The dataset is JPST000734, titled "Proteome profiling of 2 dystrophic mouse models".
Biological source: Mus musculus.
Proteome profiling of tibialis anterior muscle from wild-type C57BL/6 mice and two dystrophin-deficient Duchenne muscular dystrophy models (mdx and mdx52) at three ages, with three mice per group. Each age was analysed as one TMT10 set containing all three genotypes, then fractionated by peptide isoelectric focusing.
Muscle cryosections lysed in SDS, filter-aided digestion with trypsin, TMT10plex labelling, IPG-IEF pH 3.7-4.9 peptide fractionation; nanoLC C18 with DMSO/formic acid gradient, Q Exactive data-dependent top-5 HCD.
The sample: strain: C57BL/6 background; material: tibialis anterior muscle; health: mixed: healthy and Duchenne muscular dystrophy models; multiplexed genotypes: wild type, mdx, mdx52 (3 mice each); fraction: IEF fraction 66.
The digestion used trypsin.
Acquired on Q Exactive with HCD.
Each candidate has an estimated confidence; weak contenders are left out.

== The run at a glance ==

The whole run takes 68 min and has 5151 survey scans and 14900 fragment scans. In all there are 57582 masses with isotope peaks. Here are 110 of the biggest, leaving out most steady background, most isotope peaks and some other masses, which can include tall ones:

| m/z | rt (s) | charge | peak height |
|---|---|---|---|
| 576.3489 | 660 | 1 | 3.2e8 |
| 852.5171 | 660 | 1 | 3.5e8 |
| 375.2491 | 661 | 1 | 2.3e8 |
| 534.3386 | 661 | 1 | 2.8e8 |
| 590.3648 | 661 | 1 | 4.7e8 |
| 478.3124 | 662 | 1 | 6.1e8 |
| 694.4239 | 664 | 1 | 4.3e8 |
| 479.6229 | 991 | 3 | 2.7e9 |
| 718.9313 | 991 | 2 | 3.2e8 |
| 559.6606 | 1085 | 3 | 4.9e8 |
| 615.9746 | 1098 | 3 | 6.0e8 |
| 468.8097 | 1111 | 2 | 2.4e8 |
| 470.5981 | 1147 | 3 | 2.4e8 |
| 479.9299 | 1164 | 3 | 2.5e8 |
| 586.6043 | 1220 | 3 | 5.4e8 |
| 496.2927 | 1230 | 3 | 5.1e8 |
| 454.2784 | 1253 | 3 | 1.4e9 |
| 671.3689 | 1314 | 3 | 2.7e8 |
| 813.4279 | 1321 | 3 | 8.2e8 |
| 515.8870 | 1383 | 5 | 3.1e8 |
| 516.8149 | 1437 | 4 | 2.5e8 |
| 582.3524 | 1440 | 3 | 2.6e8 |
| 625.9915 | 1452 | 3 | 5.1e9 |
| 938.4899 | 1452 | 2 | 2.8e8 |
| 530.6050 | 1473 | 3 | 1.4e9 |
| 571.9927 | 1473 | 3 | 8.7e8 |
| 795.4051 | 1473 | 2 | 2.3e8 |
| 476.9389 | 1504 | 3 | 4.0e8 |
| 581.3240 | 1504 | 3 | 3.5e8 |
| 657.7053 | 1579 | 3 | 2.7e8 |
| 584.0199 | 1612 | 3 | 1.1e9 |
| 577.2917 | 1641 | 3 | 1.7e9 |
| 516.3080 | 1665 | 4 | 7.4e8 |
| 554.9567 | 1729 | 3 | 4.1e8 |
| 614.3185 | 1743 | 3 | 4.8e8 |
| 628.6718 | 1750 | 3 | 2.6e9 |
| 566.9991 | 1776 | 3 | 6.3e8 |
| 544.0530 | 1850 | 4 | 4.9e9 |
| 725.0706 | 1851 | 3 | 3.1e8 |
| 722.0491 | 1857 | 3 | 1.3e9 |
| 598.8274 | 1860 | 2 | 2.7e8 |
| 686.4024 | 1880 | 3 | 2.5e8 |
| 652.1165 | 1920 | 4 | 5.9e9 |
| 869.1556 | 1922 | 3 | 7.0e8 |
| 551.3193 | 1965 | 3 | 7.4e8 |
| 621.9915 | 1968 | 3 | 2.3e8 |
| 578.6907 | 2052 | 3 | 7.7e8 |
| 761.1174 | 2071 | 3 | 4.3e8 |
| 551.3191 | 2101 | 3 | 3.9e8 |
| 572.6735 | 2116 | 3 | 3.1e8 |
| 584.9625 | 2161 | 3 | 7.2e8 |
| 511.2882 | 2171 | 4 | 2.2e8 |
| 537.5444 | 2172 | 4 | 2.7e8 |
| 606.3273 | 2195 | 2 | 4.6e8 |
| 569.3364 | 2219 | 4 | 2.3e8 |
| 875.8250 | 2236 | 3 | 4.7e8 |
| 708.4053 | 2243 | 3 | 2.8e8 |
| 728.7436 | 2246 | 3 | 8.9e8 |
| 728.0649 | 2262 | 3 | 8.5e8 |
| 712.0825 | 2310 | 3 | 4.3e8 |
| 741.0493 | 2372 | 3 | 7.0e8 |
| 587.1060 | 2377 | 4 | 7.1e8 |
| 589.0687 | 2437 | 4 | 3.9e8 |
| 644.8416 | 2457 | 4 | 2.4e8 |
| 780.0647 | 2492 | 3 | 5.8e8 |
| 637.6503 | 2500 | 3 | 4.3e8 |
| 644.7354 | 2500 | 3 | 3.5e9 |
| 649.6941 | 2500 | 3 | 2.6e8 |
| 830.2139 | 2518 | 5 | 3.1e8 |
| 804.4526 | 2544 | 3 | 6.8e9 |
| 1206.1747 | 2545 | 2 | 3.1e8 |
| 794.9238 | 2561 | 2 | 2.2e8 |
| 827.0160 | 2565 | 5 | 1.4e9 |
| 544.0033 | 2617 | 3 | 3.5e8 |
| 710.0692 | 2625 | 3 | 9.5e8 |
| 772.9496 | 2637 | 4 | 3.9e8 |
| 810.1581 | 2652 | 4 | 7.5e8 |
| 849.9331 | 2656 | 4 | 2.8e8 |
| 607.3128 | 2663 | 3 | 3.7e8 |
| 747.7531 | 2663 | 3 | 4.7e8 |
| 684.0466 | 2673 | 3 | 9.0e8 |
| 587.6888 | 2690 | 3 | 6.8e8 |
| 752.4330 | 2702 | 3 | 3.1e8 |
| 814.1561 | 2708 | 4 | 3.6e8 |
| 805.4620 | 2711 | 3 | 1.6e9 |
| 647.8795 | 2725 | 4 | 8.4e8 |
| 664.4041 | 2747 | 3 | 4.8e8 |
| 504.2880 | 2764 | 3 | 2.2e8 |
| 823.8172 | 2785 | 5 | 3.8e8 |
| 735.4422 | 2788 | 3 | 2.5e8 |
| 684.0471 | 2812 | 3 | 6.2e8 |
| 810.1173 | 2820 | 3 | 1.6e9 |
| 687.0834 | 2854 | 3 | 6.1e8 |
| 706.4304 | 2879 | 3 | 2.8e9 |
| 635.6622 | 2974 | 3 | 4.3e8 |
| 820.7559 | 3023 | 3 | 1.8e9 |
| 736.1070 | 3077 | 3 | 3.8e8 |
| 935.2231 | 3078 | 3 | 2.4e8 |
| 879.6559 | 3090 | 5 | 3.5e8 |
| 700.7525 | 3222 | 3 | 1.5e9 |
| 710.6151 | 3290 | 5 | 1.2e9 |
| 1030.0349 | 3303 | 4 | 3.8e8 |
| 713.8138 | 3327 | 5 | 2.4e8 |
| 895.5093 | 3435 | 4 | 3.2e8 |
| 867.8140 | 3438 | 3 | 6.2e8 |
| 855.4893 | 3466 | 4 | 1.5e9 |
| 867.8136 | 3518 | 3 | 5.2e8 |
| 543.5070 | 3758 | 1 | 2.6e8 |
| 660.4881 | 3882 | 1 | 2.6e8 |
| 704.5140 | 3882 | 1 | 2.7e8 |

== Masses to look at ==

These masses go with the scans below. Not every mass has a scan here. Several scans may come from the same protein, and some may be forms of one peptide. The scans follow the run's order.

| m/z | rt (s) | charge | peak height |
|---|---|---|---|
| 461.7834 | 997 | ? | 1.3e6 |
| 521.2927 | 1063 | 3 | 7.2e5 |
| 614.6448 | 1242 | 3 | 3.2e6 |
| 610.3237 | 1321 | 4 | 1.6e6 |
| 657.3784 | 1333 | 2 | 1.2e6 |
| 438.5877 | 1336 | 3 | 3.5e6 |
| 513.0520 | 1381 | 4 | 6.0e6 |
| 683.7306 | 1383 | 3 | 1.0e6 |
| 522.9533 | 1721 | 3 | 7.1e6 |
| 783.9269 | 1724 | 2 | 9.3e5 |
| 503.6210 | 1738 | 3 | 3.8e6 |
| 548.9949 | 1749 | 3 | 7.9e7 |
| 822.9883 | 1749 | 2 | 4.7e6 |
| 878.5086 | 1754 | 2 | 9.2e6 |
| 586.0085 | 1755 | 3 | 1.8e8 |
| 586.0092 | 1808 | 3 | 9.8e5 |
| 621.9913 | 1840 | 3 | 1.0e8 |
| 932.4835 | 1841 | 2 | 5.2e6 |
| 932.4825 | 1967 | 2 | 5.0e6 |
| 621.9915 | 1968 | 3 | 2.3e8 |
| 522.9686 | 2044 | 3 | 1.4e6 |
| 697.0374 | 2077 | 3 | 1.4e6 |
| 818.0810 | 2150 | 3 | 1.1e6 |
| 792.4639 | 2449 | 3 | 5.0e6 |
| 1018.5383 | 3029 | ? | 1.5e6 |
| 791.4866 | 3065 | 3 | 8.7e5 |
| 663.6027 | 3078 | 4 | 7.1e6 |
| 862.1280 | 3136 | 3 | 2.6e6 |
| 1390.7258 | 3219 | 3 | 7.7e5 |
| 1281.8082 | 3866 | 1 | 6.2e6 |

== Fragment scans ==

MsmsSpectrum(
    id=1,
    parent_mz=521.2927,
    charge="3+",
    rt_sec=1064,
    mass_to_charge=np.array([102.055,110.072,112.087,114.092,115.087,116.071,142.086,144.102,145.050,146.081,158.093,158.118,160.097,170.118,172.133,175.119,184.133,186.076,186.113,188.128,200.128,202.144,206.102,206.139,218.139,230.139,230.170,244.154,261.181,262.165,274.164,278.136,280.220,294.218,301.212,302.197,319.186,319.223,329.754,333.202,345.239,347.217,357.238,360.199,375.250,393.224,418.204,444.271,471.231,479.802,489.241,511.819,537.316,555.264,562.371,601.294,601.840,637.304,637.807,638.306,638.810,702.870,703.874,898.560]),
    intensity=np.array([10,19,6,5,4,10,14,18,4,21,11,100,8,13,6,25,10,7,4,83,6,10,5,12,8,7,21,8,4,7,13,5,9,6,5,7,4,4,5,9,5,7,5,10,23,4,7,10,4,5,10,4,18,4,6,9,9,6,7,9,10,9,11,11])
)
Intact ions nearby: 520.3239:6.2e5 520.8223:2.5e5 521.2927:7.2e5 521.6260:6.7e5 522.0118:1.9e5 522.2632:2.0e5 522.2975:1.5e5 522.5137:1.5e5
Peak assignments:
ion	m/z
y1 +R	175.119
y4 +AGG	360.199
y5 +E	489.241
b1++ +(tmt)-K(tmt)	294.218
b4++ +VE(me)E	479.802
b5++ +D	537.316
b6++ +E	601.840
y1-NH3	158.093
y5-H2O	471.231
Imm-E	102.055
Imm-R-NH3	112.087
cleaved tag	230.170
Peptide call: (tmt)-K(tmt)VE(me)EDEAGGR (very weak, 20%) / (tmt)-K(tmt)VEE(me)DEAGGR (very weak, 20%)
Positional isomers that this scan does not fully resolve.
Protein: Ubiquitin recognition factor in ER-associated degradation protein 1 (Ufd1, P70362), if the peptide is right

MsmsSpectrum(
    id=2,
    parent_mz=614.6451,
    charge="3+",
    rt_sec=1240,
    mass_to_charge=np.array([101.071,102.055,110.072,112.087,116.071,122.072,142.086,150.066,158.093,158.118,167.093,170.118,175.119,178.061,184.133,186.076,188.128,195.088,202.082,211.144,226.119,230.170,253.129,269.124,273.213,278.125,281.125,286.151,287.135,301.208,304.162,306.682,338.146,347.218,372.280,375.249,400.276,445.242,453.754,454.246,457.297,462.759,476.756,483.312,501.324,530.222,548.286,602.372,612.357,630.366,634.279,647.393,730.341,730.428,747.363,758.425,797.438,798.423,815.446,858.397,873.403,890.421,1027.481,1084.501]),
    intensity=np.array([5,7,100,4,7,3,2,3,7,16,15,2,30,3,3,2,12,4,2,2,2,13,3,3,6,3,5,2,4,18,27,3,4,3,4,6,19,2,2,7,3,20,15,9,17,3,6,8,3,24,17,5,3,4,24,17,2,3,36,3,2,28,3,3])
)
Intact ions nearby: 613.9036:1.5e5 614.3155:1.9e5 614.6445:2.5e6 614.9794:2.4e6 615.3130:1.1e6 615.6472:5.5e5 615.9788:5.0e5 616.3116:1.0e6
Peak assignments:
ion	m/z
y1 +R	175.119
y2 +E	304.162
y5 +SNE	634.279
y6 +L	747.363
y7 +E(me)	890.421
y8 +H	1027.481
y9 +G	1084.501
b1 +(tmt)-A	301.208
b2 +V	400.276
b3 +T	501.324
b4 +E	630.366
b5 +Q	758.425
b6 +G	815.446
b7++ +H	476.756
b8++ +E(me)	548.286
y1-NH3	158.093
y2-H2O	286.151
y2-NH3	287.135
y4-NH3	530.222
y6-NH3	730.341
y7-NH3	873.403
b3-H2O	483.312
b4-H2O	612.357
b6-H2O	797.438
b6-NH3	798.423
a1	273.213
a2	372.280
a4	602.372
a5	730.428
internal GH-CO	167.093
internal GH	195.088
internal SN	202.082
internal HE(me)-CO	253.129
internal HE(me)	281.125
internal GHE(me)	338.146
Imm-Q	101.071
Imm-E	102.055
Imm-H	110.072
Imm-R-NH3	112.087
cleaved tag	230.170
Peptide call: (tmt)-AVTEQGHE(me)LSNEER (strong, 90%)
Protein: 14-3-3 protein beta/alpha (Ywhab, Q9CQV8)

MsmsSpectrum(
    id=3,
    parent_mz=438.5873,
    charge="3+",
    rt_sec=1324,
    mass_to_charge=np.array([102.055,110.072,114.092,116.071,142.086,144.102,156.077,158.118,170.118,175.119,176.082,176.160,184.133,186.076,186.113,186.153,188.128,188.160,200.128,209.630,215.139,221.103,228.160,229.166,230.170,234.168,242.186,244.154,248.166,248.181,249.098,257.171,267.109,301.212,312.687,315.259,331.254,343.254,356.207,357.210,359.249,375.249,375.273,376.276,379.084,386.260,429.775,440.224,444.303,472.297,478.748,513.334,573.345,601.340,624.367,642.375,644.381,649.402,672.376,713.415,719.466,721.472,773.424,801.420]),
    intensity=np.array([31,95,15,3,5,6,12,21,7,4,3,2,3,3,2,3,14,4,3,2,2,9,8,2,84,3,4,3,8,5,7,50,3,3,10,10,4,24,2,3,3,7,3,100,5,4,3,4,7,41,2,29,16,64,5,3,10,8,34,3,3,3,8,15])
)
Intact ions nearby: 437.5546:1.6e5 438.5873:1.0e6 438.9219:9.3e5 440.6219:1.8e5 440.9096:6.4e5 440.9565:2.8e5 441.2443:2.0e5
Peak assignments:
ion	m/z
y1 +K(tmt)	376.276
y2 +H	513.334
y2++	257.171
y3 +E	642.375
y4 +A	713.415
y4++	357.210
b1 +(tmt)-L	343.254
b2 +E	472.297
b3 +E	601.340
b4 +A	672.376
b5 +E	801.420
y1-NH3	359.249
y3-H2O	624.367
y3-H2O++	312.687
a1	315.259
a2	444.303
a3	573.345
a4	644.381
a5	773.424
internal EH-H2O	249.098
internal EH	267.109
Imm-E	102.055
Imm-H	110.072
cleaved tag	230.170
Peptide call: (tmt)-LEEAEHK(tmt) (very strong, 99%)
Protein: Homeobox protein cut-like 1 (Cux1, P53564)

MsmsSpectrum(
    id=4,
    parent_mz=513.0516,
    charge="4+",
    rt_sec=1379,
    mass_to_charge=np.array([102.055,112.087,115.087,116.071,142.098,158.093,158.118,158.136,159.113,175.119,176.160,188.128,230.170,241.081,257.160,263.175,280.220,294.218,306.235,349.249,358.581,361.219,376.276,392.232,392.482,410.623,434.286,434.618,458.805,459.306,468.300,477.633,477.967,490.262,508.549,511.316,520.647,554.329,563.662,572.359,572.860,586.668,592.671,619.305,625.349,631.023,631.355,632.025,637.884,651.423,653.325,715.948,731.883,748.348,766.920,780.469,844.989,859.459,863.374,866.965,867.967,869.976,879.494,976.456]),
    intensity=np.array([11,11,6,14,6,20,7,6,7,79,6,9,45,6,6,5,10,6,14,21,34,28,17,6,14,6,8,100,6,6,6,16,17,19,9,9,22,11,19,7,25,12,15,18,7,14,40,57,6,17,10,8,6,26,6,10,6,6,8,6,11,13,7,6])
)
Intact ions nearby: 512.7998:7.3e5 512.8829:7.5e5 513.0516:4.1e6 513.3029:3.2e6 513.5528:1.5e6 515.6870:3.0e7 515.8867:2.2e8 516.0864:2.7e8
Peak assignments:
ion	m/z
y1 +R	175.119
y3 +SV	361.219
y4 +E	490.262
y5 +E	619.305
y6 +E	748.348
y7 +D	863.374
y8 +L	976.456
y10++ +K(tmt)E	731.883
b1++ +(tmt)-K(tmt)	294.218
b3+++ +K(tmt)E	358.581
b5++ +LD	651.423
b5+++	434.618
b6++ +E	715.948
b6+++	477.633
b7++ +E	780.469
b7+++	520.647
b8++ +E	844.989
b8+++	563.662
b9+++ +S	592.671
y1-NH3	158.093
y2-NH3	257.160
b9-H2O++	879.494
parent-H2O++++	508.549
Imm-E	102.055
Imm-R-NH3	112.087
cleaved tag	230.170
b6+++ isotope	477.967
Peptide call: (tmt)-K(tmt)K(tmt)ELDEEESVR (very strong, 99%)
Protein: KIF-binding protein (Kifbp, Q6ZPU9)

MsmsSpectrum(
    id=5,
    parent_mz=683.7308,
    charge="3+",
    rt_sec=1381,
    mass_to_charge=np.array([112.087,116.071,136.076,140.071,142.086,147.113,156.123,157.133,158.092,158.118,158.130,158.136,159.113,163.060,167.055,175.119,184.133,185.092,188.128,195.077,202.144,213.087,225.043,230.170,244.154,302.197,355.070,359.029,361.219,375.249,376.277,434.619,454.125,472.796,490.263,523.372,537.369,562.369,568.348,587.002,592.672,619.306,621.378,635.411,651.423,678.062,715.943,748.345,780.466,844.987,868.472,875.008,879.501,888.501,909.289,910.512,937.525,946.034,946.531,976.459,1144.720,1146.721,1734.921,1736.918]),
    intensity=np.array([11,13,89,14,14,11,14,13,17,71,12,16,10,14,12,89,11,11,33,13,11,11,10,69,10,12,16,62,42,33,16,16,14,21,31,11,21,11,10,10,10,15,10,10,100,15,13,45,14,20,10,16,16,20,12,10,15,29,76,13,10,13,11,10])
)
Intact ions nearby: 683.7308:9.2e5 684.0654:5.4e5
Same neutral mass as scan 4, in a different charge state and at about the same time. Shared peaks include scan 4's b7++, b8++, y1, y3, y4, y5, y6 and y8.
Peak assignments:
ion	m/z
y1 +R	175.119
y3 +SV	361.219
y4 +E	490.263
y5 +E	619.306
y6 +E	748.345
y8 +LD	976.459
b3++ +(tmt)-K(tmt)K(tmt)E	537.369
b5++ +LD	651.423
b6++ +E	715.943
b7++ +E	780.466
b8++ +E	844.987
b9++ +S	888.501
y1-NH3	158.092
b9-H2O++	879.501
parent-NH3+++	678.062
Imm-R-NH3	112.087
cleaved tag	230.170
Peptide call: (tmt)-K(tmt)K(tmt)ELDEEESVR (very strong, 99%)
Protein: KIF-binding protein (Kifbp, Q6ZPU9)

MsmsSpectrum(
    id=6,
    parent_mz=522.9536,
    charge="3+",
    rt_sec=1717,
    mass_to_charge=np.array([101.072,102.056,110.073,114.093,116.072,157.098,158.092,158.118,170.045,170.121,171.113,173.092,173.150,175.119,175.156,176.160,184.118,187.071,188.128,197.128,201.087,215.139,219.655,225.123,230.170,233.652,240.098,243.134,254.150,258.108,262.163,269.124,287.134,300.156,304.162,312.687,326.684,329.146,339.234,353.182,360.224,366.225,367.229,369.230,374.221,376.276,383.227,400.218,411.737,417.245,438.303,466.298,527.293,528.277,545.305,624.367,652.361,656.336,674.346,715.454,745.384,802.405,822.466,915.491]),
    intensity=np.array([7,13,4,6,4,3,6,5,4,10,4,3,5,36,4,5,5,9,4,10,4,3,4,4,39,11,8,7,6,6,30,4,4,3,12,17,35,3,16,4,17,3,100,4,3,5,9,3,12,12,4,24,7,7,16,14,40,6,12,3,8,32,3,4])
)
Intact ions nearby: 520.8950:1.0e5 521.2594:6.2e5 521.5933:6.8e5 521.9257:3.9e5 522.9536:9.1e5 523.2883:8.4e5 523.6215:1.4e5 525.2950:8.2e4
Peak assignments:
ion	m/z
y1 +R	175.119
y2 +E	304.162
y3 +L	417.245
y4 +Q	545.305
y5 +E	674.346
y6 +A	745.384
y7 +G	802.405
y8 +L	915.491
b1 +(tmt)-H	367.229
b1++	184.118
b2 +V	466.298
b2++	233.652
b3++ +G	262.163
b4 +E	652.361
b4++	326.684
b5++ +L	383.227
b6 +G	822.466
b6++	411.737
y1-NH3	158.092
y2-NH3	287.134
y3-NH3	400.218
y4-H2O	527.293
y4-NH3	528.277
y5-H2O	656.336
b5-H2O++	374.221
a1	339.234
a2	438.303
a4	624.367
internal VG	157.098
internal LG	171.113
internal AE-CO	173.092
internal GE	187.071
internal AE	201.087
internal EL-CO	215.139
internal EL-H2O	225.123
internal EQ-H2O	240.098
internal EL	243.134
internal EQ	258.108
internal GEL	300.156
internal AEQ	329.146
Imm-Q	101.072
Imm-E	102.056
Imm-H	110.073
cleaved tag	230.170
Peptide call: (tmt)-HVGELGAEQLER (very strong, 99%)
Protein: Kelch-like protein 21 (Klhl21, Q3U410)

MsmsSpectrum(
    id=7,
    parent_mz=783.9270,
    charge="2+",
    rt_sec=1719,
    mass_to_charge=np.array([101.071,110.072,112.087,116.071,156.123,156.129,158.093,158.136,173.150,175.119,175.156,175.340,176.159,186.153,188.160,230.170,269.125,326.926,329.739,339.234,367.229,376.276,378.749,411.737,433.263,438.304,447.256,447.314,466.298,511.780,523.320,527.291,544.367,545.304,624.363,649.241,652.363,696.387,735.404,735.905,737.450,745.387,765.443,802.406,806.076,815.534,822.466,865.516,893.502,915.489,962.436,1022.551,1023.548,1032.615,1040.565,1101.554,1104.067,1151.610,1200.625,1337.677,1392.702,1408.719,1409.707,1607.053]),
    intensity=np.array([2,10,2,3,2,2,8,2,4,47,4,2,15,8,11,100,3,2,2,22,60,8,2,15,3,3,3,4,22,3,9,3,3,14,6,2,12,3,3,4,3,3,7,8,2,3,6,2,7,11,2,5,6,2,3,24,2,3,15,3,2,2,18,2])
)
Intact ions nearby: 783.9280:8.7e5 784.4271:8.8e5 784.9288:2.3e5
Same neutral mass as scan 6, at another charge and at about the same time. The peaks in common include scan 6's b4, b6, b6++, y1, y4, y6, y7 and y8.
Peak assignments:
ion	m/z
y1 +R	175.119
y4 +QLE	545.304
y6 +AE	745.387
y7 +G	802.406
y8 +L	915.489
y10 +GE	1101.554
y11 +V	1200.625
b1 +(tmt)-H	367.229
b2 +V	466.298
b3 +G	523.320
b4 +E	652.363
b5 +L	765.443
b6 +G	822.466
b6++	411.737
b7 +A	893.502
b7++	447.256
b8 +E	1022.551
b8++	511.780
y1-NH3	158.093
y4-H2O	527.291
a1	339.234
a2	438.304
a4	624.363
a5	737.450
a7	865.516
Imm-Q	101.071
Imm-H	110.072
Imm-R-NH3	112.087
cleaved tag	230.170
b8 isotope	1023.548
Peptide call: (tmt)-HVGELGAEQLER (very strong, 99%)
Protein: Kelch-like protein 21 (Klhl21, Q3U410)

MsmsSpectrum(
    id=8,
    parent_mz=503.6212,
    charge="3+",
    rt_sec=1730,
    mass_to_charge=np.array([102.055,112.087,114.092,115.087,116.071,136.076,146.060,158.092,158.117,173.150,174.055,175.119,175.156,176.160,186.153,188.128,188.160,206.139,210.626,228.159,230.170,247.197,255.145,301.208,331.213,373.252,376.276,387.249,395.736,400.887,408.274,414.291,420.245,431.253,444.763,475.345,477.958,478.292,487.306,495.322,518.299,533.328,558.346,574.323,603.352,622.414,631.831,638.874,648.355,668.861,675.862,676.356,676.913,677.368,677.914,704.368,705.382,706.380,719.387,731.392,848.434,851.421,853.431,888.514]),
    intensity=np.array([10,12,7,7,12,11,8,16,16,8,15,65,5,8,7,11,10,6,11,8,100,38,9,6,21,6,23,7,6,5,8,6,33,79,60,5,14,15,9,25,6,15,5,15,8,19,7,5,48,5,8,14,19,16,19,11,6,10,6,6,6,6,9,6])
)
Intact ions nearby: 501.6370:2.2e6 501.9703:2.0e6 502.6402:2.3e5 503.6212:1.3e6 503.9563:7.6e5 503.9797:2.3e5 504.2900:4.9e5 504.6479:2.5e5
Peak assignments:
ion	m/z
y1 +R	175.119
y3++ +K(tmt)E	331.213
y4++ +E	395.736
y5++ +A	431.253
b1 +(tmt)-W(kyn)	420.245
b2 +I	533.328
b3 +D	648.355
b4 +A	719.387
b5 +E	848.434
b6++ +K(tmt)	603.352
y1-NH3	158.092
internal AEK(tmt)	558.346
Imm-E	102.055
Imm-R-NH3	112.087
cleaved tag	230.170
Peptide call: (tmt)-W(kyn)IDAEK(tmt)ER (strong, 90%)
Protein: Mitochondrial inner membrane m-AAA protease component paraplegin (Spg7, Q3ULF4)

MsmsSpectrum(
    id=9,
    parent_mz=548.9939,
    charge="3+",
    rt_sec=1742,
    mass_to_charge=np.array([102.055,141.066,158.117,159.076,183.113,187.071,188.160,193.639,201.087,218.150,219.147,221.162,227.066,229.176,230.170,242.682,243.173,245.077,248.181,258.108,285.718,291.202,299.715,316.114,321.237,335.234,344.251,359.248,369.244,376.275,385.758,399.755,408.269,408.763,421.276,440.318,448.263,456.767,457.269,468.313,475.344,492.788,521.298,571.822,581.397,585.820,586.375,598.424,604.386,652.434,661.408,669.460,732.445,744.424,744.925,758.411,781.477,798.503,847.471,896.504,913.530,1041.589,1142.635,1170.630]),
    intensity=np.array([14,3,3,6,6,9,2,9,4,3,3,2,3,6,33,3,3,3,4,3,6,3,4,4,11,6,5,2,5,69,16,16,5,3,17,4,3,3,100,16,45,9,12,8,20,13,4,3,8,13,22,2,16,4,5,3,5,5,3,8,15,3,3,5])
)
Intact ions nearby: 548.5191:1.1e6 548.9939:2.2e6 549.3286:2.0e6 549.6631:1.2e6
Peak assignments:
ion	m/z
y1 +K(tmt)	376.275
y2 +V	475.344
y3 +E	604.386
y4 +G	661.408
y5 +A	732.445
y6 +D	847.471
b1++ +(tmt)-R	193.639
b2++ +V	243.173
b3 +L	598.424
b3++	299.715
b4 +A	669.460
b4++	335.234
b5 +E	798.503
b5++	399.755
b6 +D	913.530
b6++	457.269
b7++ +A	492.788
b8 +G	1041.589
b8++	521.298
b9 +E	1170.630
b9++	585.820
y1-NH3	359.248
y3-H2O	586.375
y9-H2O	1142.635
y9-H2O++	571.822
b2-NH3	468.313
b3-NH3	581.397
b3-NH3++	291.202
b4-NH3	652.434
b5-NH3	781.477
b6-NH3	896.504
b6-H2O++	448.263
internal DA-CO	159.076
internal DA	187.071
internal AE	201.087
internal ED-H2O	227.066
internal ED	245.077
internal AGE	258.108
internal AED	316.114
Imm-E	102.055
cleaved tag	230.170
Peptide call: (tmt)-RVLAEDAGEVK(tmt) (very strong, 99%)
Protein: Obscurin (Obscn, A2AAJ9)

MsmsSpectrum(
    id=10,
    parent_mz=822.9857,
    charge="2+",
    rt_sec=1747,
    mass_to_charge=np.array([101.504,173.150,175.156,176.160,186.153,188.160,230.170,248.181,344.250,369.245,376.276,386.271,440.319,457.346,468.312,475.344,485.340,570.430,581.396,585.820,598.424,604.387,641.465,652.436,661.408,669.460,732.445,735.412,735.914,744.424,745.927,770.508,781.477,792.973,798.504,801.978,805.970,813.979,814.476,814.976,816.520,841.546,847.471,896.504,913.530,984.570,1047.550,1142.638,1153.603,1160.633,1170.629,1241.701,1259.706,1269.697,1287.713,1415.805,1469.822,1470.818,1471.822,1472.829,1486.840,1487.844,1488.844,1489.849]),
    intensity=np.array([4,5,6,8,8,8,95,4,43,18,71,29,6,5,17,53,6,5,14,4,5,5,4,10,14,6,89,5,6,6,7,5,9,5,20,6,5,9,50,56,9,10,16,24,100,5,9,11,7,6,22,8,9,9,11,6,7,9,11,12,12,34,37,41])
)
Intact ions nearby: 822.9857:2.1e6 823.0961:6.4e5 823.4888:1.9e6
The same neutral mass as scan 9, at another charge and at about the same time. Recurring here: scan 9's b9, b9++, y1, y2, y3, y4, y5 and y6.
Peak assignments:
ion	m/z
y1 +K(tmt)	376.276
y2 +V	475.344
y3 +E	604.387
y4 +G	661.408
y5 +A	732.445
y6 +D	847.471
y8 +AE	1047.550
y9 +L	1160.633
y10 +V	1259.706
b1 +(tmt)-R	386.271
b2 +V	485.340
b3 +L	598.424
b4 +A	669.460
b5 +E	798.504
b6 +D	913.530
b7 +A	984.570
b9 +GE	1170.629
b9++	585.820
b10 +V	1269.697
y10-H2O	1241.701
b2-NH3	468.312
b3-NH3	581.396
b4-NH3	652.436
b5-NH3	781.477
b6-NH3	896.504
b9-NH3	1153.603
a2	457.346
a3	570.430
a4	641.465
a5	770.508
a9	1142.638
parent-H2O++	813.979
parent-NH3++	814.476
cleaved tag	230.170
parent-NH3++ isotope	814.976
Peptide call: (tmt)-RVLAEDAGEVK(tmt) (very strong, 99%)
Protein: Obscurin (Obscn, A2AAJ9)

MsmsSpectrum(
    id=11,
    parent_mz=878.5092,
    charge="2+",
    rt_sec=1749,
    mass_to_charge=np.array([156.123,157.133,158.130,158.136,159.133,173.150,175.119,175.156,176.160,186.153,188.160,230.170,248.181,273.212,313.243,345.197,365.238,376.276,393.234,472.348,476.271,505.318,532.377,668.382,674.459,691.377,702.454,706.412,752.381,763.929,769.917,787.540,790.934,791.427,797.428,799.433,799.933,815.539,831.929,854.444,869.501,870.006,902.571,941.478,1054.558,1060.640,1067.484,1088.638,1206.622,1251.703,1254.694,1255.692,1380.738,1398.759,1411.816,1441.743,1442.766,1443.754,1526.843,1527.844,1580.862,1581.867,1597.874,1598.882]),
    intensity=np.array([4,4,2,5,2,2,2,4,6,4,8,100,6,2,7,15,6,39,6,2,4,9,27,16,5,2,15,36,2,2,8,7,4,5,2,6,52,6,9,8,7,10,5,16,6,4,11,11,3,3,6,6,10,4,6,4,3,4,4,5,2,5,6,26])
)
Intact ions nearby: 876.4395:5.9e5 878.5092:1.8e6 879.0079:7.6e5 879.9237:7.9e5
Peak assignments:
ion	m/z
y1 +K(tmt)	376.276
y2 +E	505.318
y3 +Y	668.382
y4 +E	797.428
y5 +G	854.444
y6 +S	941.478
y7 +L	1054.558
y8 +K(tmt)	1411.816
y8++	706.412
b1 +(tmt)-D	345.197
b2 +K(tmt)	702.454
b3 +L	815.539
b4 +S	902.571
b6 +GE	1088.638
b7 +Y	1251.703
b8 +E	1380.738
a2	674.459
a3	787.540
a6	1060.640
parent-H2O++	869.501
cleaved tag	230.170
parent-H2O++ isotope	870.006
Peptide call: (tmt)-DK(tmt)LSGEYEK(tmt) (very strong, 99%)
Protein: Heat shock 70 kDa protein 4 (Hspa4, Q61316)

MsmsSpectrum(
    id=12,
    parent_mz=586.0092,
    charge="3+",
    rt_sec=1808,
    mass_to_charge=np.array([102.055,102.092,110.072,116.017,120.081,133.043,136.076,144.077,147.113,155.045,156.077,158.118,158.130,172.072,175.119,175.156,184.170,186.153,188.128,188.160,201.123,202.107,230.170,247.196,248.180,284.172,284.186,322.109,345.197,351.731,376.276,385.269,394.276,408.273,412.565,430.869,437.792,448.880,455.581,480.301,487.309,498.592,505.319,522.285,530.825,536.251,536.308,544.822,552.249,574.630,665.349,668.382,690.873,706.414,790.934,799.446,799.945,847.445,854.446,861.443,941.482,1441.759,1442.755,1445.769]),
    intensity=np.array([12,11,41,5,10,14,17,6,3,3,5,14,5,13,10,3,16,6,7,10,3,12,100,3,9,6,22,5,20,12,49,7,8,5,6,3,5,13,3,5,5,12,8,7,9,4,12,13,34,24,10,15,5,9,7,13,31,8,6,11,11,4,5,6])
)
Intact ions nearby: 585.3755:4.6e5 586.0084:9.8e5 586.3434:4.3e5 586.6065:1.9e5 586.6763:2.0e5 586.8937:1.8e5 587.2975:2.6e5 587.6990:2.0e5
Same neutral mass as scan 11, at another charge. Shared peaks include scan 11's b1, y1, y2, y3, y5, y6 and y8++.
Peak assignments:
ion	m/z
y1 +K(tmt)	376.276
y2 +E	505.319
y3 +Y	668.382
y5 +GE	854.446
y6 +S	941.482
y8++ +K(tmt)L	706.414
b1 +(tmt)-D	345.197
b2++ +K(tmt)	351.731
b3++ +L	408.273
b5++ +SG	480.301
b6++ +E	544.822
b8++ +YE	690.873
y2-H2O	487.309
b6-NH3++	536.308
Imm-E	102.055
Imm-Y	136.076
cleaved tag	230.170
Peptide call: (tmt)-DK(tmt)LSGEYEK(tmt) (very strong, 99%)
Protein: Heat shock 70 kDa protein 4 (Hspa4, Q61316)

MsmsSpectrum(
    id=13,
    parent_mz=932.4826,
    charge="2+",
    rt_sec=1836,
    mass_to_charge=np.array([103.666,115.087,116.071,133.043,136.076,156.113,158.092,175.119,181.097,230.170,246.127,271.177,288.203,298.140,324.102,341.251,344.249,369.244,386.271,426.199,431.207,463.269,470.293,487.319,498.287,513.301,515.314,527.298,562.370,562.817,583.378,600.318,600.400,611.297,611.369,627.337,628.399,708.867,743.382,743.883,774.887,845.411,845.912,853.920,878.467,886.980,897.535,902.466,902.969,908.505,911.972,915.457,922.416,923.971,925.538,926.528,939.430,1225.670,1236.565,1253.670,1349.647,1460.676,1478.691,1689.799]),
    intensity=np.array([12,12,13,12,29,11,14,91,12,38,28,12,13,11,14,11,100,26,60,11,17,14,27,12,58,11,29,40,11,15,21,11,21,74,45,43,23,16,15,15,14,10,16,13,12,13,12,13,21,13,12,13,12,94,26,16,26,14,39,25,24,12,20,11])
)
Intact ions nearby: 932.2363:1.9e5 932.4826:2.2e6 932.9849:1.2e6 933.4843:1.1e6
Peak assignments:
ion	m/z
y1 +R	175.119
y2 +I	288.203
y4 +YC(cam)	611.297
y7 +QAE	939.430
y10 +PAE	1236.565
y11 +L	1349.647
y12 +E	1478.691
b1 +(tmt)-R	386.271
b2 +E	515.314
b3 +L	628.399
b6 +PAE	925.538
b6++	463.269
b7++ +Q	527.298
b8++ +A	562.817
b9 +E	1253.670
b9++	627.337
b10++ +Y	708.867
y1-NH3	158.092
y2-NH3	271.177
y3-NH3	431.207
y7-NH3	922.416
y12-H2O	1460.676
b2-NH3	498.287
b3-NH3	611.369
b6-NH3	908.505
a2	487.319
a3	600.400
a6	897.535
a9	1225.670
parent-NH3++	923.971
internal PAE	298.140
internal YC(cam)	324.102
internal PAEQ	426.199
Imm-C(cam)	133.043
Imm-Y	136.076
cleaved tag	230.170
Peptide call: (tmt)-RELPAEQAEYC(cam)IR (very strong, 99%)
Protein: Alpha-actinin-3 (Actn3, O88990)

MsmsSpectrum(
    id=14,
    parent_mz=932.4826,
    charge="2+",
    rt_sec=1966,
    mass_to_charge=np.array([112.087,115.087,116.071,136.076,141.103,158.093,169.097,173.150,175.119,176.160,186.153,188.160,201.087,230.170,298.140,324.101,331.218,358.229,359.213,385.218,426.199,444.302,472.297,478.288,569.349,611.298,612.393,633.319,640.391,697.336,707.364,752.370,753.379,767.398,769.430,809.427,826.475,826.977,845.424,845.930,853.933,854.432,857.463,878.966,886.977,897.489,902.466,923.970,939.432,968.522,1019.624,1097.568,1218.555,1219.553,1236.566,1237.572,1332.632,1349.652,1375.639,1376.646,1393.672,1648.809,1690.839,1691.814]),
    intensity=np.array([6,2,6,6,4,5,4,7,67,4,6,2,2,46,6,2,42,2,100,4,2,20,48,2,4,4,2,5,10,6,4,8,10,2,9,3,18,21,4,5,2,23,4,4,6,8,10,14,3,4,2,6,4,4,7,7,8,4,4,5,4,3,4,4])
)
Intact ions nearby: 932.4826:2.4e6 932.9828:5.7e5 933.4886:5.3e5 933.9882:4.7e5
Peak assignments:
ion	m/z
y1 +R	175.119
y2 +R	331.218
y3 +I	444.302
y5 +YC(cam)	767.398
y12++	753.379
b1 +(tmt)-E	359.213
b2 +L	472.297
b3 +P	569.349
b4 +A	640.391
b5 +E	769.430
b6 +Q	897.489
b7 +A	968.522
b8 +E	1097.568
b12++	845.424
y1-NH3	158.093
y11-NH3	1375.639
a4	612.393
parent-NH3++	923.970
internal PA-CO	141.103
internal PA	169.097
internal AE	201.087
internal PAE	298.140
internal YC(cam)	324.101
internal PAEQ	426.199
Imm-R-NH3	112.087
Imm-Y	136.076
cleaved tag	230.170
b12++ isotope	845.930
y11-NH3 isotope	1376.646
Peptide call: (tmt)-ELPAEQAEYC(cam)IRR (very strong, 99%)
Protein: Alpha-actinin-3 (Actn3, O88990)

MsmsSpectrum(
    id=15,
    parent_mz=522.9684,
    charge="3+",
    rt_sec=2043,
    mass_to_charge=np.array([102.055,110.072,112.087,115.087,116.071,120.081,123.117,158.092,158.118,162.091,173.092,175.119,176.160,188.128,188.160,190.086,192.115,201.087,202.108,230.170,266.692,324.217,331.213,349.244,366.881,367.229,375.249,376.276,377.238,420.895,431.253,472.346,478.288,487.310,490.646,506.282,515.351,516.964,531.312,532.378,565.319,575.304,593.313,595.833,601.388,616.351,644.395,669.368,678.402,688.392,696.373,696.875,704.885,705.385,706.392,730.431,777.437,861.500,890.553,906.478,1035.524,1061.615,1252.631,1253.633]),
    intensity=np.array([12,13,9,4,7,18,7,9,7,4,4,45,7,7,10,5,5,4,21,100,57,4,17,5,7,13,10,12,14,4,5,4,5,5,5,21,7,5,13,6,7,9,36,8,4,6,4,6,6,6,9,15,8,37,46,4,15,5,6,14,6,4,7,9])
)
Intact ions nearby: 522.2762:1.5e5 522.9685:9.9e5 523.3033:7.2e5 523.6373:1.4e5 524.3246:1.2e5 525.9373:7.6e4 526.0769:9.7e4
Peak assignments:
ion	m/z
y1 +R	175.119
y2 +K(tmt)	532.378
y2++	266.692
y3++ +E	331.213
y5 +AE	861.500
y5++	431.253
y7 +SL	1061.615
y7++	531.312
y8++ +E	595.833
b1 +(tmt)-F	377.238
b2 +E	506.282
b3 +S	593.313
b4 +L	706.392
b5 +A	777.437
b6 +E	906.478
b7 +E	1035.524
y1-NH3	158.092
y2-NH3	515.351
y3-NH3	644.395
b3-H2O	575.304
b4-H2O	688.392
a1	349.244
a2	478.288
a3	565.319
a4	678.402
parent-H2O+++	516.964
internal AE-CO	173.092
internal AE	201.087
internal EK(tmt)	487.310
internal EEK(tmt)	616.351
Imm-E	102.055
Imm-R-NH3	112.087
Imm-F	120.081
cleaved tag	230.170
Peptide call: (tmt)-FESLAEEK(tmt)R (very strong, 99%)
Protein: Hematopoietic lineage cell-specific protein (Hcls1, P49710)

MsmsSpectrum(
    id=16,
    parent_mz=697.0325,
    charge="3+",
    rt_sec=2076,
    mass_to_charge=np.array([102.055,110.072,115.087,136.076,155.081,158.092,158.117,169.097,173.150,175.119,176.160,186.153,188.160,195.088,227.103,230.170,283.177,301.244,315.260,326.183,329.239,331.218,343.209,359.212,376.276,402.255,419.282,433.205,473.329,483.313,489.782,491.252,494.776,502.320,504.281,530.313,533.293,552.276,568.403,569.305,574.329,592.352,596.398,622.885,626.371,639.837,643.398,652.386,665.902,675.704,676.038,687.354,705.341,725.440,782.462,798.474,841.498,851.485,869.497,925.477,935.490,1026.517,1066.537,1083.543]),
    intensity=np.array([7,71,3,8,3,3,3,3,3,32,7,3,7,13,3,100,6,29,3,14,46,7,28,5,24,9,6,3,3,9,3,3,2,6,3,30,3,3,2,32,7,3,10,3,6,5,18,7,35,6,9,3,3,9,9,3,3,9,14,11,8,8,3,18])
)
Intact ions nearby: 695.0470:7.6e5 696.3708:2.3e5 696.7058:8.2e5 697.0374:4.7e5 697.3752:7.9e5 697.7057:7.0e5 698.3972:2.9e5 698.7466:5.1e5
Peak assignments:
ion	m/z
y1 +R	175.119
y3 +PA	343.209
y5 +PE	569.305
y9	925.477
y10 +T	1026.517
y11 +G	1083.543
b1 +(tmt)-V	329.239
b3 +PG	483.313
b4 +I	596.398
b5 +E	725.440
b6 +G	782.462
b7 +S	869.497
b12++	639.837
y1-NH3	158.092
y3-NH3	326.183
y5-NH3	552.276
b7-H2O	851.485
b8-H2O++	494.776
a1	301.244
a4	568.403
a7	841.498
internal PG	155.081
internal PA	169.097
internal HG	195.088
internal EP	227.103
Imm-E	102.055
Imm-H	110.072
cleaved tag	230.170
Peptide call: (tmt)-VPGIEGSHGTGGLEPEPAR (very strong, 99%)
Protein: E3 ubiquitin-protein ligase RNF31 (Rnf31, Q924T7)

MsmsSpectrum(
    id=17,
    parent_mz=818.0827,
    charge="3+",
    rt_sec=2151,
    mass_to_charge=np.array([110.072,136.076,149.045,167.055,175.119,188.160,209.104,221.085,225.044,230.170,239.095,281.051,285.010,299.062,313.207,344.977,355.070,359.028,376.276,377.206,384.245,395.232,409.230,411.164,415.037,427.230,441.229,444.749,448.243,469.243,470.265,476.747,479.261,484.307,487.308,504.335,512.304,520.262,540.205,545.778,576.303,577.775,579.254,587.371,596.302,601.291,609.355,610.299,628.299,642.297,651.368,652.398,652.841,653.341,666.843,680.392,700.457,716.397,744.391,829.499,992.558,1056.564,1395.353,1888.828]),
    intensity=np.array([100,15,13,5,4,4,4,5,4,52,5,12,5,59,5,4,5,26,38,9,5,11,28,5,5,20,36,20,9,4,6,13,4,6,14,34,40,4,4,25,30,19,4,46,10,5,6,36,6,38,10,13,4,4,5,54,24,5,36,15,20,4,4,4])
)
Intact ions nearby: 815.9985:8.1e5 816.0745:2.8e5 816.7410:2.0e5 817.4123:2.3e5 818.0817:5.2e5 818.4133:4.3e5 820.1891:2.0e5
Peak assignments:
ion	m/z
y1 +K(tmt)	376.276
y2 +Q	504.335
y3 +M(ox)	651.368
y6 +YEI	1056.564
b1 +(tmt)-M(ox)	377.206
b2 +A	448.243
b3 +Q	576.303
b5 +PA	744.391
b6++ +H	441.229
b7++ +A	476.747
b8++ +S	520.262
b9++ +D	577.775
b10++ +E	642.297
y2-NH3	487.308
y3-CH4SO	587.371
y4-CH4SO	700.457
y5-CH4SO	829.499
y6-CH4SO	992.558
b2-CH4SO	384.245
b3-CH4SO	512.304
b4-CH4SO	609.355
b5-CH4SO	680.392
a5	716.397
internal HASD	411.164
internal PAHASD	579.254
Imm-H	110.072
Imm-Y	136.076
cleaved tag	230.170
Peptide call: (tmt)-M(ox)AQPAHASDEIYEIM(ox)QK(tmt) (very strong, 99%)
Protein: Platelet-derived growth factor receptor beta (Pdgfrb, P05622)

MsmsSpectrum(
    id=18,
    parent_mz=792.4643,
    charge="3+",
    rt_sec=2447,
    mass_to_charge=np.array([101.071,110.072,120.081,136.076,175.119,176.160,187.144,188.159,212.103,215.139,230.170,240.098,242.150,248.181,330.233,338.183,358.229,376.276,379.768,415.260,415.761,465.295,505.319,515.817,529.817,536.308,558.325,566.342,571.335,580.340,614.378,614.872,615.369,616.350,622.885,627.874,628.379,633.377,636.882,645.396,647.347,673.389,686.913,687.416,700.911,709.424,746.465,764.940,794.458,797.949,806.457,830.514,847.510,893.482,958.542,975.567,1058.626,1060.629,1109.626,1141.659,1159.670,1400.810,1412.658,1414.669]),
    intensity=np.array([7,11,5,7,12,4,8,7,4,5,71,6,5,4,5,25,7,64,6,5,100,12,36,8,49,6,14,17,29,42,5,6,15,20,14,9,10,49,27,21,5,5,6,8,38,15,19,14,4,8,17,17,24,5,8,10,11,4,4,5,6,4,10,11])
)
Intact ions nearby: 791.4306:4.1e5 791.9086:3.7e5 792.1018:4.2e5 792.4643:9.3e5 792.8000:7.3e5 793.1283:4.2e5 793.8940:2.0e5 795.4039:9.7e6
Peak assignments:
ion	m/z
y1 +K(tmt)	376.276
y2 +E	505.319
y3 +Q	633.377
y4 +I	746.465
y5 +T	847.510
y6 +Q	975.567
y13+++	673.389
b1 +(tmt)-Q	358.229
b3 +K(tmt)D	830.514
b3++	415.761
b4++ +V	465.295
b5 +E	1058.626
b5++	529.817
b6 +T	1159.670
b6++	580.340
b7++ +L	636.882
b8 +Q	1400.810
b8++	700.911
b9++ +Q	764.940
y3-H2O	615.369
y3-NH3	616.350
y6-NH3	958.542
b6-H2O	1141.659
b6-H2O++	571.335
b7-H2O++	627.874
b10-H2O++	806.457
a1	330.233
internal TL-CO	187.144
internal TL	215.139
internal LQ	242.150
Imm-Q	101.071
cleaved tag	230.170
b7-H2O++ isotope	628.379
Peptide call: (tmt)-QK(tmt)DVETLQQTIQEK(tmt) (very strong, 99%)
Protein: Golgb1 protein (Golgb1, B2RWW2)

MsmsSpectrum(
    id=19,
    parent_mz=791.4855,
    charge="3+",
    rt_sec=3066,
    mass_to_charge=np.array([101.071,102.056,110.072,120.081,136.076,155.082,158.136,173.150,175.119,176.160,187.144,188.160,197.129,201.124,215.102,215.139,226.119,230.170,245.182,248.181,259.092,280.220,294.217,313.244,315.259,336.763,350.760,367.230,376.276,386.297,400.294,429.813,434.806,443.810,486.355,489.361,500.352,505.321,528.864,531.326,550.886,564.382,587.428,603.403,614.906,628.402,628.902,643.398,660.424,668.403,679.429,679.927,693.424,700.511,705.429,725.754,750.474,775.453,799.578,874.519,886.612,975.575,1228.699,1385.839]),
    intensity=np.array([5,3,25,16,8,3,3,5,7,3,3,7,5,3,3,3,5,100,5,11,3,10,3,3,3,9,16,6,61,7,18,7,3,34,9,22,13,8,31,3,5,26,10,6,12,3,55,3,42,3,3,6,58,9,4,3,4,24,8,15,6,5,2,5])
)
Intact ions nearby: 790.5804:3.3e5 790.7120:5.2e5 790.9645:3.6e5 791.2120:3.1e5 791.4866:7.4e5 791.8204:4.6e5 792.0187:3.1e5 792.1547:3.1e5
Peak assignments:
ion	m/z
y1 +K(tmt)	376.276
y2 +L	489.361
y2++	245.182
y3 +N	603.403
y4 +G	660.424
y5 +D	775.453
y6 +V	874.519
b1 +(tmt)-K(tmt)	587.428
b1++	294.217
b2 +L	700.511
b2++	350.760
b3 +V	799.578
b3++	400.294
b4 +S	886.612
b4++	443.810
b5++ +I	500.352
b6++ +G	528.864
b7++ +A	564.382
b8++ +E	628.902
b9 +E	1385.839
b9++	693.424
y4-NH3	643.398
b4-H2O++	434.806
internal SI	201.124
internal VD	215.102
internal EE	259.092
Imm-E	102.056
cleaved tag	230.170
Peptide call: (tmt)-K(tmt)LVSIGAEEIVDGNLK(tmt) (very strong, 99%)
Protein: Alpha-actinin-3 (Actn3, O88990)

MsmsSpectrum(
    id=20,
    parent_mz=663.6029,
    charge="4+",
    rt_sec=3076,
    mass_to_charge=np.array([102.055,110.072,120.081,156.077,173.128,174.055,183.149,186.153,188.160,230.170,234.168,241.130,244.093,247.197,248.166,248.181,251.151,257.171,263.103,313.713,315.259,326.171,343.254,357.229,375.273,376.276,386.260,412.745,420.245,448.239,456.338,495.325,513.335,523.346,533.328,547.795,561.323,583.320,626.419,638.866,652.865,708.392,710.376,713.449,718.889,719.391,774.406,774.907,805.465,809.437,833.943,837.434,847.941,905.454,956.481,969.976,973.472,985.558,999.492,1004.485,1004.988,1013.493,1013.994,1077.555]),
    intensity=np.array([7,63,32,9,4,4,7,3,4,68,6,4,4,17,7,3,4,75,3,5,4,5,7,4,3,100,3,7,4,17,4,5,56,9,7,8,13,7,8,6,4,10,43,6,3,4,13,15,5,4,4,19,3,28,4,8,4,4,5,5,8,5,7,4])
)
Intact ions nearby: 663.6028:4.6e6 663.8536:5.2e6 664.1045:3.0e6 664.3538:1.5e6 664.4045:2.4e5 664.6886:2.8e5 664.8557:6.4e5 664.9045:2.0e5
Peak assignments:
ion	m/z
y1 +K(tmt)	376.276
y2 +H	513.335
y2++	257.171
y3 +L	626.419
y3++	313.713
y4 +S	713.449
y4++	357.229
b1 +(tmt)-W(diox)	448.239
b2 +L	561.323
b3 +F	708.392
b4 +E	837.434
b6++ +TR	547.795
b8++ +PI	652.865
b9++ +D	710.376
b10++ +Q	774.406
b11++ +F	847.941
b12++ +D	905.454
b13++ +E	969.976
b14++ +S	1013.493
y2-H2O	495.325
y5-H2O++	412.745
b6-NH3	1077.555
b14-H2O++	1004.485
a1	420.245
a2	533.328
a4	809.437
internal DQ	244.093
internal LH	251.151
internal FD	263.103
internal PID	326.171
Imm-E	102.055
Imm-H	110.072
Imm-F	120.081
cleaved tag	230.170
b10++ isotope	774.907
b14-H2O++ isotope	1004.988
b14++ isotope	1013.994
Peptide call: (tmt)-W(diox)LFETRPIDQFDESLHK(tmt) (strong, 90%)
Protein: Xin actin-binding repeat-containing protein 2 (Xirp2, Q4U4S6)

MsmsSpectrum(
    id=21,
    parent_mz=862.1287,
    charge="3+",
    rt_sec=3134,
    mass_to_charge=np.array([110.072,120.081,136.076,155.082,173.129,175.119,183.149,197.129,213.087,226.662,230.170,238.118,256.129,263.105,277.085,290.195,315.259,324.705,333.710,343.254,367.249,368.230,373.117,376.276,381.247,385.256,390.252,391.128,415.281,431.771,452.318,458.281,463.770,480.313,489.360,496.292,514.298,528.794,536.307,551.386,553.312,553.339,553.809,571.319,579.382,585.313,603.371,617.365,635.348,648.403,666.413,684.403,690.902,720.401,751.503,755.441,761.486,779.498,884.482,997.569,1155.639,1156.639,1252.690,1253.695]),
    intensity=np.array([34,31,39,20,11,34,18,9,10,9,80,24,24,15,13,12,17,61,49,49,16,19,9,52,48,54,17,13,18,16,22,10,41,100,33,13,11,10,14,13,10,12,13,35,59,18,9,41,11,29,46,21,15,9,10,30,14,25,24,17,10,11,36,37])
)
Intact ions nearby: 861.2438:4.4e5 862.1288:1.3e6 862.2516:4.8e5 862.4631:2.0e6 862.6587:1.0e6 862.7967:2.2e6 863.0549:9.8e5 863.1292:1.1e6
Peak assignments:
ion	m/z
y1 +R	175.119
y3 +PI	385.256
y4 +E	514.298
y5 +G	571.319
y6 +L	684.403
y7 +A	755.441
y8 +E	884.482
y9 +L	997.569
y11 +GT	1155.639
y12 +P	1252.690
b1 +(tmt)-L	343.254
b2 +H	480.313
b3 +V	579.382
b3++	290.195
b4 +S	666.413
b4++	333.710
b5 +L	779.498
b5++	390.252
b6++ +M(ox)	463.770
b8++ +EN	585.313
y3-NH3	368.230
y4-H2O	496.292
y5-H2O	553.312
b4-H2O	648.403
b4-H2O++	324.705
b5-H2O	761.486
b5-H2O++	381.247
a1	315.259
a2	452.318
a3	551.386
a5	751.503
internal PG	155.082
internal PGT-H2O	238.118
internal PGT	256.129
internal M(ox)E	277.085
internal M(ox)EN-H2O	373.117
internal M(ox)EN	391.128
Imm-H	110.072
Imm-Y	136.076
cleaved tag	230.170
y11 isotope	1156.639
y12 isotope	1253.695
Peptide call: (tmt)-LHVSLM(ox)ENYPGTLEALGEPIR (very strong, 99%)
Protein: Obscurin (Obscn, A2AAJ9)

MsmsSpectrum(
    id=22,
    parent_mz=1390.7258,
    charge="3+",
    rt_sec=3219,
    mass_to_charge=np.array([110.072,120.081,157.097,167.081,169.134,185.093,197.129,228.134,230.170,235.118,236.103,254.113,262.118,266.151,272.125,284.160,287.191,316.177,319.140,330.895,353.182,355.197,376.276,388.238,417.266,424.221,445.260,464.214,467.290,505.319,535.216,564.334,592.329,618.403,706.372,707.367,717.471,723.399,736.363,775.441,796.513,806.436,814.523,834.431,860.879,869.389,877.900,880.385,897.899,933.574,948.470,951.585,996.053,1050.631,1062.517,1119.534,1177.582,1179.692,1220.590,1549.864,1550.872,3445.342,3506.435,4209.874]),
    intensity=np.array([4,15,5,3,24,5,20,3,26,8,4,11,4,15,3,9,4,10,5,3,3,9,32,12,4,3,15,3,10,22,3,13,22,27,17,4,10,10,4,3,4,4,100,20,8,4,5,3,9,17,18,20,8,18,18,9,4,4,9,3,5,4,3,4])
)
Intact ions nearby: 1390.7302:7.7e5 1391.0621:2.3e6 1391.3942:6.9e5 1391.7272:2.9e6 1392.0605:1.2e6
Peak assignments:
ion	m/z
y1 +K(tmt)	376.276
y2 +E	505.319
y3 +L	618.403
y4 +V	717.471
y5 +P	814.523
y6 +H	951.585
y8 +EV	1179.692
y12	1549.864
y12++	775.441
y17++	996.053
b1 +(tmt)-G	287.191
b2 +T	388.238
b3 +G	445.260
b4 +F	592.329
b5 +N	706.372
b6 +Q	834.431
b7 +N	948.470
b8 +N	1062.517
b9 +G	1119.534
b10 +T	1220.590
y5-H2O	796.513
y6-H2O	933.574
y6-H2O++	467.290
a3	417.266
a4	564.334
a6	806.436
internal GV	157.097
internal SP-H2O	167.081
internal VP-CO	169.134
internal SP	185.093
internal VP	197.129
internal GLG	228.134
internal HP	235.118
internal SPS-H2O	254.113
internal FN	262.118
internal PVS-H2O	266.151
internal SPS	272.125
internal PVS	284.160
internal GFN	319.140
internal PVSA	355.197
Imm-H	110.072
Imm-F	120.081
cleaved tag	230.170
y12 isotope	1550.872
Peptide call: (tmt)-GTGFNQNNGTGSENFGLGVVPVSASPSSVEVHPVLEK(tmt) (very strong, 99%)
Protein: YTH domain-containing family protein 3 (Ythdf3, Q8BYK6)

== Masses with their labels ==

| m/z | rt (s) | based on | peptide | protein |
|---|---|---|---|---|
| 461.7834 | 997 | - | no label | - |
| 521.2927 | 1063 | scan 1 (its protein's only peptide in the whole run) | (tmt)-K(tmt)VE(me)EDEAGGR (only a guess) | Ufd1, if the peptide is right (rests on one peptide) |
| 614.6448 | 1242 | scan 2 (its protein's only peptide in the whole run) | (tmt)-AVTEQGHE(me)LSNEER | Ywhab (rests on one peptide) |
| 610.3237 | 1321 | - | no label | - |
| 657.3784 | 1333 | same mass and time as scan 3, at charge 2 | (tmt)-LEEAEHK(tmt) | Cux1 |
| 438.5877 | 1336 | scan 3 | (tmt)-LEEAEHK(tmt) | Cux1 |
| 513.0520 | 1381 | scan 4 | (tmt)-K(tmt)K(tmt)ELDEEESVR | Kifbp |
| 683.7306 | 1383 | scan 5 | (tmt)-K(tmt)K(tmt)ELDEEESVR | Kifbp |
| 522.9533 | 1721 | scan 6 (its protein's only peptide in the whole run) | (tmt)-HVGELGAEQLER | Klhl21 (rests on one peptide) |
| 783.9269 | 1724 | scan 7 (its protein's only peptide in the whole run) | (tmt)-HVGELGAEQLER | Klhl21 (rests on one peptide) |
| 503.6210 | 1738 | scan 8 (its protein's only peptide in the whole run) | (tmt)-W(kyn)IDAEK(tmt)ER | Spg7 (rests on one peptide) |
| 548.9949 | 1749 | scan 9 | (tmt)-RVLAEDAGEVK(tmt) | Obscn |
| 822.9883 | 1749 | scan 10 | (tmt)-RVLAEDAGEVK(tmt) | Obscn |
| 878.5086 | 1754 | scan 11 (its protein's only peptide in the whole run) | (tmt)-DK(tmt)LSGEYEK(tmt) | Hspa4 (rests on one peptide) |
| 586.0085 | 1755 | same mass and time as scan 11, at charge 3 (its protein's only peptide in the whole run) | (tmt)-DK(tmt)LSGEYEK(tmt) | Hspa4 (rests on one peptide) |
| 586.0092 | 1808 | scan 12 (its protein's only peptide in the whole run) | (tmt)-DK(tmt)LSGEYEK(tmt) | Hspa4 (rests on one peptide) |
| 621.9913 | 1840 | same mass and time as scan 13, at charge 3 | (tmt)-RELPAEQAEYC(cam)IR | Actn3 |
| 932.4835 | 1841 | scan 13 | (tmt)-RELPAEQAEYC(cam)IR | Actn3 |
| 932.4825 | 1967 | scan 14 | (tmt)-ELPAEQAEYC(cam)IRR | Actn3 |
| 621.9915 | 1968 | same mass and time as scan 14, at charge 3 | (tmt)-ELPAEQAEYC(cam)IRR | Actn3 |
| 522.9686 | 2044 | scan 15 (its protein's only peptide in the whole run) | (tmt)-FESLAEEK(tmt)R | Hcls1 (rests on one peptide) |
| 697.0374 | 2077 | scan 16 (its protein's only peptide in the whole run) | (tmt)-VPGIEGSHGTGGLEPEPAR | Rnf31 (rests on one peptide) |
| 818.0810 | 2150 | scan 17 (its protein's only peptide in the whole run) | (tmt)-M(ox)AQPAHASDEIYEIM(ox)QK(tmt) | Pdgfrb (rests on one peptide) |
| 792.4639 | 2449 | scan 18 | (tmt)-QK(tmt)DVETLQQTIQEK(tmt) | Golgb1 |
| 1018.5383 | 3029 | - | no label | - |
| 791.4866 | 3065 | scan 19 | (tmt)-K(tmt)LVSIGAEEIVDGNLK(tmt) | Actn3 |
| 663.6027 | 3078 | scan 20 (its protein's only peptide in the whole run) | (tmt)-W(diox)LFETRPIDQFDESLHK(tmt) | Xirp2 (rests on one peptide) |
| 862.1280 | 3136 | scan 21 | (tmt)-LHVSLM(ox)ENYPGTLEALGEPIR | Obscn |
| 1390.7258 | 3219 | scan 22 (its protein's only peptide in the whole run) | (tmt)-GTGFNQNNGTGSENFGLGVVPVSASPSSVEVHPVLEK(tmt) | Ythdf3 (rests on one peptide) |
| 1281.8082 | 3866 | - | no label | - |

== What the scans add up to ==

- Scans 9, 10 and 21: 2 peptides of Obscurin (Obscn, A2AAJ9). These scans cover residues 2693-2703 and 6827-6847 of its 8886 residues.
- Scans 13, 14 and 19: 3 peptides of Alpha-actinin-3 (Actn3, O88990). These scans cover residues 119-134 and 858-871 of its 900 residues.